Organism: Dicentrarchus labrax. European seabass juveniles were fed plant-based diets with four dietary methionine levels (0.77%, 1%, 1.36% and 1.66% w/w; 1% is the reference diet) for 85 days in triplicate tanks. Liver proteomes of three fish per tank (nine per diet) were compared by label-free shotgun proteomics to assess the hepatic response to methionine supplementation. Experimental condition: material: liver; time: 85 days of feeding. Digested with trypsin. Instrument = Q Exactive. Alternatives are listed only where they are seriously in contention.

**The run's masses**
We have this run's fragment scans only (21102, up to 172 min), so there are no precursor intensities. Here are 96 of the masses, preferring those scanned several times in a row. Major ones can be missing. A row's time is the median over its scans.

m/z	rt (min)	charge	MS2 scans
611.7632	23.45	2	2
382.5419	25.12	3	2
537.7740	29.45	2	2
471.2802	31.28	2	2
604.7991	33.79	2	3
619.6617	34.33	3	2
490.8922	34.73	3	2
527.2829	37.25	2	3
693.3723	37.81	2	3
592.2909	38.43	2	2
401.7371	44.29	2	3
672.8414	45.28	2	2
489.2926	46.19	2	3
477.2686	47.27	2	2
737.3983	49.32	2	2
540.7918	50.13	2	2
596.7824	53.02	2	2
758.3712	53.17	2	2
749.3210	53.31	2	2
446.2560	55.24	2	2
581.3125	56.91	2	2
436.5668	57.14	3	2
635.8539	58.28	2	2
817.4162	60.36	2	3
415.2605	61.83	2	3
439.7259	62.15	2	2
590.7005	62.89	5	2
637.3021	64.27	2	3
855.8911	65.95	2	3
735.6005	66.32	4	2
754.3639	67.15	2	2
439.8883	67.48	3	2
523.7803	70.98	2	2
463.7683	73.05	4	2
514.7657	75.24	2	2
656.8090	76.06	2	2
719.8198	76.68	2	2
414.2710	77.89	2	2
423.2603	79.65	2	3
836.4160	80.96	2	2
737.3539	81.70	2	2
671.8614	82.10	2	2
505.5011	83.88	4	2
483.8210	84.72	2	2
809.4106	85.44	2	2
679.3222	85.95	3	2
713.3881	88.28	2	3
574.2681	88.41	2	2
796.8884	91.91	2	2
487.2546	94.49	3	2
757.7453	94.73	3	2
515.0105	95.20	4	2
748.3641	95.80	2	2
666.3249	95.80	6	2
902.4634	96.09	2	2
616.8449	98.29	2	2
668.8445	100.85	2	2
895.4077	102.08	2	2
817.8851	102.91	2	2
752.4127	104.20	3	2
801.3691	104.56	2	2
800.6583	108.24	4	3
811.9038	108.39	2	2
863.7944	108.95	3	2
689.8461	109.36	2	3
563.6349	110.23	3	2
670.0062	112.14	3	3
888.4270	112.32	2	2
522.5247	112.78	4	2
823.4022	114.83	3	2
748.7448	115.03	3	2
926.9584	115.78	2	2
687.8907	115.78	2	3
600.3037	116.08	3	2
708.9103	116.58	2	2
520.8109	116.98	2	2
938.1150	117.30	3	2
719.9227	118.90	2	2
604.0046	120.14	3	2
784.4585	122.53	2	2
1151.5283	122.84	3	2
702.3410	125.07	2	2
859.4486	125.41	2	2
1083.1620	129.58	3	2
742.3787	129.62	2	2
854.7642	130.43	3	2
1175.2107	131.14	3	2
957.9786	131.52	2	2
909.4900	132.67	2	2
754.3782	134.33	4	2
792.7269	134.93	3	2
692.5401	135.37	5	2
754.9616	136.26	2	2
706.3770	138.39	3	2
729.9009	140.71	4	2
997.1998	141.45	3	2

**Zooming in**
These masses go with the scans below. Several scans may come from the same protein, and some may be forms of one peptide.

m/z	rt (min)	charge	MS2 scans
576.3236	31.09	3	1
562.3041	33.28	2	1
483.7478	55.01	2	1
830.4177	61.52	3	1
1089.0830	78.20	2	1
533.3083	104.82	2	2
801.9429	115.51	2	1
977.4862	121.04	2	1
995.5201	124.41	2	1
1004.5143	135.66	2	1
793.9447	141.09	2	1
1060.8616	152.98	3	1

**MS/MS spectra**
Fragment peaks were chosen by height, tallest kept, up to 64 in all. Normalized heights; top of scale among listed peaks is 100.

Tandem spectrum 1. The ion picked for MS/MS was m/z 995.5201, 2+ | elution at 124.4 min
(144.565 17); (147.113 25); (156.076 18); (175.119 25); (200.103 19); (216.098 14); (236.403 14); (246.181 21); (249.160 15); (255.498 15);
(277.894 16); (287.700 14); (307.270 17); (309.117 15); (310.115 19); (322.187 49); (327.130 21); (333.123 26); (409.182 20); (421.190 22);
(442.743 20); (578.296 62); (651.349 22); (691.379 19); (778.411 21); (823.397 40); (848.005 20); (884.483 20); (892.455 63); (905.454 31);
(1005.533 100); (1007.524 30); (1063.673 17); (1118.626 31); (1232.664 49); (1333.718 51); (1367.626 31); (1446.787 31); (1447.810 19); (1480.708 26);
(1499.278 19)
Assignment: AQGTGELTNLLNSIC[+57.0215]TAVK [confident]
From: Fructose-1,6-bisphosphatase 1 (fbp1b, A0A8C4GRA8)
What each peak is: 147.113 is y1 | 200.103 is b2 | 216.098 is int TN | 246.181 is y2 | 333.123 is int C[+57.0215]TA | 578.296 is y5 | 691.379 is y6 | 778.411 is y7 | 892.455 is y8 | 1005.533 is y9 | 1118.626 is y10 | 1232.664 is y11 | 1333.718 is y12 | 1446.787 is y13

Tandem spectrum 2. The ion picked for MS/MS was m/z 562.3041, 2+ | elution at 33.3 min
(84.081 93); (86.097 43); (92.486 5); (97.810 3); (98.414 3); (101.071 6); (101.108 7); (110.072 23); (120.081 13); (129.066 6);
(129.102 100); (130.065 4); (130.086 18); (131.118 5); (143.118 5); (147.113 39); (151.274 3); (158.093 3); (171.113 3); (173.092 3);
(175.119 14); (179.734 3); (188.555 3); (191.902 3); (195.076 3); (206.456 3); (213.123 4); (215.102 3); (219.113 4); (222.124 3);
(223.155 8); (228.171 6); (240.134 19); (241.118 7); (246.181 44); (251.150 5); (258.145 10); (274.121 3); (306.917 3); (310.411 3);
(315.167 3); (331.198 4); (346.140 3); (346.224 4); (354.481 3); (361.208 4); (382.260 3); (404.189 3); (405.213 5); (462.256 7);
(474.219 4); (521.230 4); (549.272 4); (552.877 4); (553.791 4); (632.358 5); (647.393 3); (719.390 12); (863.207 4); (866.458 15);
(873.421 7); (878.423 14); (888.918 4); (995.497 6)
Assignment: KEFSGLTDVK [confident]
From: protein disulfide-isomerase (txndc5, A0A8C4GKD9)
What each peak is: 84.081 is imm(K-NH3) | 86.097 is imm(L/I) | 101.108 is a1 | 120.081 is imm(F) | 129.102 is y1-H2O | 130.086 is y1-NH3 | 143.118 is int GL-CO | 147.113 is y1 | 171.113 is int GL | 215.102 is int DV | 228.171 is y2-H2O | 240.134 is b2-H2O | 241.118 is b2-NH3 | 246.181 is y2 | 258.145 is b2 | 361.208 is y3 | 405.213 is b3 | 462.256 is y4 | 549.272 is b5 | 553.791 is parent-NH3^2+ | 632.358 is y6 | 719.390 is y7 | 866.458 is y8 | 878.423 is b8 | 995.497 is y9

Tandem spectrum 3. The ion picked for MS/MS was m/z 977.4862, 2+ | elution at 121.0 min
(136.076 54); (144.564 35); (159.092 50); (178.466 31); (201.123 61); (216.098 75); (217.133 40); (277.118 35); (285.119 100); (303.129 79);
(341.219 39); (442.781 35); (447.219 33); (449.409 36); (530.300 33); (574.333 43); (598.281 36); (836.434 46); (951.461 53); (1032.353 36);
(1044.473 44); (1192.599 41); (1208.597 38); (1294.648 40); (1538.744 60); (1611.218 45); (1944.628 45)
Assignment: TNSISSATLQDFDWQLK [probable]
From: COMM domain containing 8 (commd8, A0A8C4H7X0)
What each peak is: 159.092 is imm(W) | 201.123 is int SI | 216.098 is b2 | 285.119 is b3-H2O | 303.129 is b3 | 574.333 is y4 | 836.434 is y6 | 951.461 is y7 | 1192.599 is y9 | 1538.744 is y13

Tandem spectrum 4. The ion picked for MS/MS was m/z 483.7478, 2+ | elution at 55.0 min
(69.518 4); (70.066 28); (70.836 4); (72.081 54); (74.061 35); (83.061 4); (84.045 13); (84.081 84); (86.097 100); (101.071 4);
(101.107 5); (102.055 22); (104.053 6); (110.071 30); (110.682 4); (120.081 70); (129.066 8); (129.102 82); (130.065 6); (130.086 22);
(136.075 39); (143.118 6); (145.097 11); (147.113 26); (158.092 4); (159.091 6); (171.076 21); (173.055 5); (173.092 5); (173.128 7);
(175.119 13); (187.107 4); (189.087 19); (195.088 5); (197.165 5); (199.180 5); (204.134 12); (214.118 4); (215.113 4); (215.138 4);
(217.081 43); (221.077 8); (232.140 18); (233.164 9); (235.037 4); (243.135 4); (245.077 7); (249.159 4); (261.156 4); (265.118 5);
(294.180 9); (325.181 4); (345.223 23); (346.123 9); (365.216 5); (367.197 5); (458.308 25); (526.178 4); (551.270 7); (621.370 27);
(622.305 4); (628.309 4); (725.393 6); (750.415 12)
Assignment: TDEYLLGR [confident]
From: DAB adaptor protein 2 (dab2, A0A8C4F0X1)
What each peak is: 74.061 is a1 | 84.045 is imm(E-H2O) | 86.097 is imm(L/I) | 102.055 is imm(E) | 136.075 is imm(Y) | 158.092 is y1-NH3 | 175.119 is y1 | 189.087 is a2 | 215.113 is y2-NH3 | 217.081 is b2 | 232.140 is y2 | 345.223 is y3 | 346.123 is b3 | 367.197 is y6-NH3^2+ | 458.308 is y4 | 621.370 is y5 | 750.415 is y6

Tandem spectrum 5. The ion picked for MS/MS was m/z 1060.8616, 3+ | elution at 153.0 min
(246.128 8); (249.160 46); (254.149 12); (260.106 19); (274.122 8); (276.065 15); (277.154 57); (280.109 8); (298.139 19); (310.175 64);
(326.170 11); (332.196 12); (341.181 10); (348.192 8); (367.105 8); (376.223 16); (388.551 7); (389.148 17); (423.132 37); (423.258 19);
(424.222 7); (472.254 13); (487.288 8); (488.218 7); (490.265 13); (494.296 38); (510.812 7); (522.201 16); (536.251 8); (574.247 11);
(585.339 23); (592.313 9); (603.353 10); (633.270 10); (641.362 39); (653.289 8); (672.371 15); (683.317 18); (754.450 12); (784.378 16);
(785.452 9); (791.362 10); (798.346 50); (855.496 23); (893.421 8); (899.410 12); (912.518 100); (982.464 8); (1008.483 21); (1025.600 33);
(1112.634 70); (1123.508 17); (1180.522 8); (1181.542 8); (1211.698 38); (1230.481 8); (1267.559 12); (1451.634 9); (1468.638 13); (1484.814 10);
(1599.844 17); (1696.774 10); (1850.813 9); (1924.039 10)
Assignment: YIVC[+57.0215]FDPLDGSSNIDC[+57.0215]LVSIGTIFAIYK [confident]
From: Fructose-1,6-bisphosphatase 1 (fbp1b, A0A8C4GRA8)
What each peak is: 246.128 is int C[+57.0215]L-CO | 249.160 is a2 | 260.106 is int VC[+57.0215] | 274.122 is int C[+57.0215]L | 276.065 is int DC[+57.0215] | 277.154 is b2 | 310.175 is y2 | 326.170 is int DPL | 332.196 is int IFA | 348.192 is int AIY | 376.223 is b3 | 389.148 is int IDC[+57.0215] | 423.132 is int C[+57.0215]FD | 423.258 is y3 | 488.218 is int DC[+57.0215]LV | 494.296 is y4 | 522.201 is int VC[+57.0215]FD | 536.251 is b4 | 641.362 is y5 | 683.317 is b5 | 754.450 is y6 | 798.346 is b6 | 855.496 is y7 | 912.518 is y8 | 1008.483 is b8 | 1025.600 is y9 | 1112.634 is y10 | 1123.508 is b9 | 1180.522 is b10 | 1211.698 is y11 | 1267.559 is b11 | 1468.638 is b13 | 1484.814 is y13 | 1599.844 is y14

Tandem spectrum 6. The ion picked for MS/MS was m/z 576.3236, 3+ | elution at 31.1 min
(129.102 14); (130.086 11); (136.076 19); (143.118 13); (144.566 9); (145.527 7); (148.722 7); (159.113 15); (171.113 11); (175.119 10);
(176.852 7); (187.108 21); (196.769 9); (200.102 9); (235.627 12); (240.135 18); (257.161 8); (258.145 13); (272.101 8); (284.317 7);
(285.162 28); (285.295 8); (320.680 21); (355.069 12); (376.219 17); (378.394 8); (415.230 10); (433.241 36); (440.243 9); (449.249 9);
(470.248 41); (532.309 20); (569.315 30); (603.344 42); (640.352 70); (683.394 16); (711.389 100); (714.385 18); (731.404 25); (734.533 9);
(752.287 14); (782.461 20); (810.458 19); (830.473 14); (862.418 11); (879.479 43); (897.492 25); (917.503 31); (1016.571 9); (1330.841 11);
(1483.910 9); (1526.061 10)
Assignment: RANQVAAVSVQAVGTQK [confident]
From: Ribokinase (RBKS, A0A8C4HRY1)
What each peak is: 129.102 is y1-H2O | 130.086 is y1-NH3 | 143.118 is int VA-CO | 159.113 is int VS-CO | 171.113 is int VA | 187.108 is int VS | 200.102 is int QA | 235.627 is b4^2+ | 257.161 is y2-H2O | 258.145 is y2-NH3 | 285.162 is b5^2+ | 320.680 is b6^2+ | 376.219 is y3 | 415.230 is y4-H2O | 433.241 is y4 | 440.243 is b9-H2O^2+ | 449.249 is b9^2+ | 470.248 is b4 | 532.309 is y5 | 569.315 is b5 | 603.344 is y6 | 640.352 is b6 | 683.394 is a7 | 711.389 is b7 | 714.385 is y7-NH3 | 731.404 is y7 | 782.461 is a8 | 810.458 is b8 | 830.473 is y8 | 879.479 is b9-H2O | 897.492 is b9 | 917.503 is y9 | 1016.571 is y10

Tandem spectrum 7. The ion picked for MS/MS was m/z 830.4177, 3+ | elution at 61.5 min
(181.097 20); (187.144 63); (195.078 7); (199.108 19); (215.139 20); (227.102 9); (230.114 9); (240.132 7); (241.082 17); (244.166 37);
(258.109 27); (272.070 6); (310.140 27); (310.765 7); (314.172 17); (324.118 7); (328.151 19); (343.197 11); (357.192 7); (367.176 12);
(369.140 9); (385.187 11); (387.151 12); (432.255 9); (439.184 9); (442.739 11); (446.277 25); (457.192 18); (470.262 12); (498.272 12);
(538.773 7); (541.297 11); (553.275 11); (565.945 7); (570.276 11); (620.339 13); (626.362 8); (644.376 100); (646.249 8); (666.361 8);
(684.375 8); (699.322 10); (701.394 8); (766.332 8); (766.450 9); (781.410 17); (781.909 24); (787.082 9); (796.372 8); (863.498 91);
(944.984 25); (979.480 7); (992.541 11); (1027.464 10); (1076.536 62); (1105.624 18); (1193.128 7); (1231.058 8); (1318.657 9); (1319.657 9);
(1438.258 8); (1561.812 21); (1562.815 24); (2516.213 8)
Assignment: TLQEEPTEPETELEPPKAPEPK [confident]
From: protein disulfide-isomerase (txndc5, A0A8C4GKD9)
What each peak is: 187.144 is a2 | 215.139 is b2 | 244.166 is y2 | 310.140 is int EPT-H2O | 328.151 is int EPT | 343.197 is b3 | 369.140 is int QEE-H2O | 387.151 is int QEE | 432.255 is y8^2+ | 457.192 is int EEPT | 470.262 is y4 | 541.297 is y5 | 570.276 is int PETEL | 620.339 is int PPKAPE | 699.322 is int PETELE | 766.450 is y7 | 781.410 is y14^2+ | 781.909 is y14^2+ M+1 | 863.498 is y8 | 944.984 is y17^2+ | 992.541 is y9 | 1105.624 is y10 | 1561.812 is y14 | 1562.815 is y14 M+1

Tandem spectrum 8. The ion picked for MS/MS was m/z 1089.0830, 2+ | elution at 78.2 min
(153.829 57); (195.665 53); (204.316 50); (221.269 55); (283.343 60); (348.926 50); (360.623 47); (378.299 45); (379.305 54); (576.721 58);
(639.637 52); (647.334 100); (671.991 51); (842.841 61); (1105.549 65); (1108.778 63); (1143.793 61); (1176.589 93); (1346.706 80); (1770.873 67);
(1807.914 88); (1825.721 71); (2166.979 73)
Assignment: KAGIANLYGIAGSTNVTGDQVK [possible]
From: Fructose-1,6-bisphosphatase 1 (fbp1b, A0A8C4GRA8), if the peptide is right
What each peak is: 647.334 is y6 | 1105.549 is y11 | 1176.589 is y12 | 1346.706 is y14 | 1807.914 is y18

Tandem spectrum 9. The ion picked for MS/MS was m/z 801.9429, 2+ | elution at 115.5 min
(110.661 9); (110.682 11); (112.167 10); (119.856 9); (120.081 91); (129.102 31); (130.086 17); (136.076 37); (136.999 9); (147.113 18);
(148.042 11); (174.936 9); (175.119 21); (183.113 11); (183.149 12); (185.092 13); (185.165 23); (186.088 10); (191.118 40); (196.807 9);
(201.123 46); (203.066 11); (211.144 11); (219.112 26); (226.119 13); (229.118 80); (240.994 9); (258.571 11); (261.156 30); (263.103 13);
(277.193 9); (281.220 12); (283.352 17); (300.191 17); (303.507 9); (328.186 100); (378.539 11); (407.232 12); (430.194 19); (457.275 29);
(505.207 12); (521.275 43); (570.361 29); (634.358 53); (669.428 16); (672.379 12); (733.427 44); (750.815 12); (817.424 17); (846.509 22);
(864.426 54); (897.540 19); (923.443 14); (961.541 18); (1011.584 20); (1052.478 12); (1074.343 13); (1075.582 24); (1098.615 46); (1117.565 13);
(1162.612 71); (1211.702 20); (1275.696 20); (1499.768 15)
Assignment: LDVLSNDLVINM[+15.9949]IK [confident]
From: Fructose-1,6-bisphosphatase 1 (fbp1b, A0A8C4GRA8)
What each peak is: 129.102 is y1-H2O | 130.086 is y1-NH3 | 147.113 is y1 | 201.123 is a2 | 229.118 is b2 | 300.191 is a3 | 328.186 is b3 | 407.232 is y3 | 430.194 is int LSND | 457.275 is y4-CH4SO | 521.275 is y4 | 570.361 is y5-CH4SO | 634.358 is y5 | 669.428 is y6-CH4SO | 733.427 is y6 | 846.509 is y7 | 897.540 is y8-CH4SO | 961.541 is y8 | 1011.584 is y9-CH4SO | 1075.582 is y9 | 1098.615 is y10-CH4SO | 1162.612 is y10 | 1211.702 is y11-CH4SO | 1275.696 is y11

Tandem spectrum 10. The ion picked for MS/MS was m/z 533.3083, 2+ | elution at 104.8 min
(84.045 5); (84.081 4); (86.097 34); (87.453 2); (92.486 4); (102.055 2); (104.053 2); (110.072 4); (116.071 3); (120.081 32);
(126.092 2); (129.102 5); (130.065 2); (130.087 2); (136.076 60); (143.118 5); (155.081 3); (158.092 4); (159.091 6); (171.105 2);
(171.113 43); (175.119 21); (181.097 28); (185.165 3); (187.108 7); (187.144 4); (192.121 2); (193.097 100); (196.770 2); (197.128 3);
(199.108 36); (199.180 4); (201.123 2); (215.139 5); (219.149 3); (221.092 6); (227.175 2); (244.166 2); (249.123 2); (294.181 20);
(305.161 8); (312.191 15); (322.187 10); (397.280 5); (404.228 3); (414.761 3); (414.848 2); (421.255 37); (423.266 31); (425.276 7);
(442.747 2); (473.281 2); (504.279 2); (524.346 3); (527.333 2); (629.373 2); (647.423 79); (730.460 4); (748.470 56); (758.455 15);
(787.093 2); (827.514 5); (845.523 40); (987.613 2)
Assignment: GYPTLIVFR [confident]
From: protein disulfide-isomerase (txndc5, A0A8C4GKD9)
What each peak is: 86.097 is imm(L/I) | 120.081 is imm(F) | 136.076 is imm(Y) | 158.092 is y1-NH3 | 171.113 is int PT-CO | 175.119 is y1 | 181.097 is int PT-H2O | 187.144 is int TL-CO | 193.097 is a2 | 197.128 is int TL-H2O | 199.108 is int PT | 199.180 is int LI-CO | 215.139 is int TL | 221.092 is b2 | 227.175 is int LI | 294.181 is int PTL-H2O | 305.161 is y2-NH3 | 312.191 is int PTL | 322.187 is y2 | 404.228 is y3-NH3 | 421.255 is y3 | 423.266 is y7^2+ | 425.276 is int PTLI | 524.346 is int PTLIV | 647.423 is y5 | 730.460 is y6-H2O | 748.470 is y6 | 827.514 is y7-H2O | 845.523 is y7

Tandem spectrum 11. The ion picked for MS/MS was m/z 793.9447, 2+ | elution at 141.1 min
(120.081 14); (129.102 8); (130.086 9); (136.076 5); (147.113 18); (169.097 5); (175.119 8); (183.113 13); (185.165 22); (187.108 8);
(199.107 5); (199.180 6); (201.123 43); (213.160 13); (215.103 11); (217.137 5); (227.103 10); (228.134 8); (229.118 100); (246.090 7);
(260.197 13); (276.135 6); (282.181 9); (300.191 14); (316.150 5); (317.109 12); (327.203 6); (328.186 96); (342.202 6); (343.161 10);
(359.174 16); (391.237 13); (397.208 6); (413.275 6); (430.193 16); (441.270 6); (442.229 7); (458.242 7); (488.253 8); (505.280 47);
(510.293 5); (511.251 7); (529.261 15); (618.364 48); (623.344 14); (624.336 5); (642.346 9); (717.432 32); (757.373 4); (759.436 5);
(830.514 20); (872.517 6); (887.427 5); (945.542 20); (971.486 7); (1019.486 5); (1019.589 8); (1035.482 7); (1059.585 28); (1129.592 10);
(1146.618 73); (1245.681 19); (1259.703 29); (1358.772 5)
Against scan 9, this peptide measures about 16.00 Da lighter. Shared peaks include scan 9's b2, b3 and y1. Moved by the same mass: that scan's y3 to 391.237, y4 to 505.280, y5 to 618.364, y6 to 717.432, y7 to 830.514.
Assignment: LDVLSNDLVINMIK [confident]
From: Fructose-1,6-bisphosphatase 1 (fbp1b, A0A8C4GRA8)
What each peak is: 129.102 is y1-H2O | 130.086 is y1-NH3 | 147.113 is y1 | 185.165 is int VL-CO | 187.108 is int DV-CO | 201.123 is a2 | 213.160 is int VL | 215.103 is int DV | 228.134 is int IN | 229.118 is b2 | 246.090 is int NM | 260.197 is y2 | 300.191 is a3 | 317.109 is int SND | 327.203 is int VIN | 328.186 is b3 | 343.161 is int NDL | 359.174 is int INM | 391.237 is y3 | 413.275 is a4 | 430.193 is int LSND | 441.270 is b4 | 442.229 is int NDLV | 458.242 is int VINM | 488.253 is y4-NH3 | 505.280 is y4 | 510.293 is b5-H2O | 618.364 is y5 | 624.336 is b6-H2O | 642.346 is b6 | 717.432 is y6 | 757.373 is b7 | 830.514 is y7 | 945.542 is y8 | 1059.585 is y9 | 1129.592 is y10-NH3 | 1146.618 is y10 | 1259.703 is y11 | 1358.772 is y12

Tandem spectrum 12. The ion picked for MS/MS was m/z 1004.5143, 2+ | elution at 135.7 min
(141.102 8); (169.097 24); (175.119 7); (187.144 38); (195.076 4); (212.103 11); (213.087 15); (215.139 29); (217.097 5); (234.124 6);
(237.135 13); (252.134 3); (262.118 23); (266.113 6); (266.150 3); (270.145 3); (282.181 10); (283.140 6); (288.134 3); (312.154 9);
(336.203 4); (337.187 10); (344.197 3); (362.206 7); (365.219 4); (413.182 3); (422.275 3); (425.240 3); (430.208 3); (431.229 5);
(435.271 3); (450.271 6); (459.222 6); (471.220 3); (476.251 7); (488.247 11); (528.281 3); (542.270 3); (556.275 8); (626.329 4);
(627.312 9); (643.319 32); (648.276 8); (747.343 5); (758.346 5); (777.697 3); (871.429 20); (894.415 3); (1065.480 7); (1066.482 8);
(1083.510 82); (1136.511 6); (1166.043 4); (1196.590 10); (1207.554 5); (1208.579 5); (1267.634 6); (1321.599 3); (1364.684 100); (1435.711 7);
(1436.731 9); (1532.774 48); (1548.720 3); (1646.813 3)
Assignment: TIFNPAPAIPDLDTGFYR [confident]
From: Ribokinase (RBKS, A0A8C4HRY1)
What each peak is: 141.102 is int PA-CO | 169.097 is int PA | 175.119 is y1 | 187.144 is a2 | 212.103 is int NP | 213.087 is int PD | 215.139 is b2 | 234.124 is int FN-CO | 262.118 is int FN | 266.150 is int PAP | 282.181 is int PAI | 283.140 is int NPA | 337.187 is int PAPA | 344.197 is b3-H2O | 362.206 is b3 | 430.208 is int FNPA | 450.271 is int PAPAI | 459.222 is b4-NH3 | 476.251 is b4 | 542.270 is y4 | 556.275 is b5-NH3 | 626.329 is b6-H2O | 627.312 is b6-NH3 | 643.319 is y5 | 758.346 is y6 | 871.429 is y7 | 1066.482 is y9-NH3 | 1083.510 is y9 | 1196.590 is y10 | 1267.634 is y11 | 1364.684 is y12 | 1435.711 is y13 | 1532.774 is y14 | 1646.813 is y15

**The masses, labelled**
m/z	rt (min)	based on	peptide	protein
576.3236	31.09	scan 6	RANQVAAVSVQAVGTQK	RBKS
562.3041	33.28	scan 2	KEFSGLTDVK	txndc5
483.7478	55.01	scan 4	TDEYLLGR	dab2
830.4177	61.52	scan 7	TLQEEPTEPETELEPPKAPEPK	txndc5
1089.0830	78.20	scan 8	KAGIANLYGIAGSTNVTGDQVK (uncertain)	fbp1b, if the peptide is right
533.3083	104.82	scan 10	GYPTLIVFR	txndc5
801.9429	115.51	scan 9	LDVLSNDLVINM[+15.9949]IK	fbp1b
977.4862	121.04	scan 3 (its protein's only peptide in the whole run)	TNSISSATLQDFDWQLK	commd8 (rests on one peptide)
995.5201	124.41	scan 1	AQGTGELTNLLNSIC[+57.0215]TAVK	fbp1b
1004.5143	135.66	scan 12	TIFNPAPAIPDLDTGFYR	RBKS
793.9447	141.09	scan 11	LDVLSNDLVINMIK	fbp1b
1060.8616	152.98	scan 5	YIVC[+57.0215]FDPLDGSSNIDC[+57.0215]LVSIGTIFAIYK	fbp1b

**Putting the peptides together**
- Scans 1, 5, 9 and 11: 3 peptides of Fructose-1,6-bisphosphatase 1 (fbp1b, A0A8C4GRA8). These scans cover residues 25-43, 74-87 and 114-141 of its 337 residues. Scan 8 may belong here too.
- Scans 2, 7 and 10: 3 peptides of protein disulfide-isomerase (txndc5, A0A8C4GKD9). These scans cover residues 175-196, 379-388 and 408-416 of its 445 residues.
- Scans 6 and 12: 2 peptides of Ribokinase (RBKS, A0A8C4HRY1). These scans cover residues 164-181 and 283-299 of its 312 residues.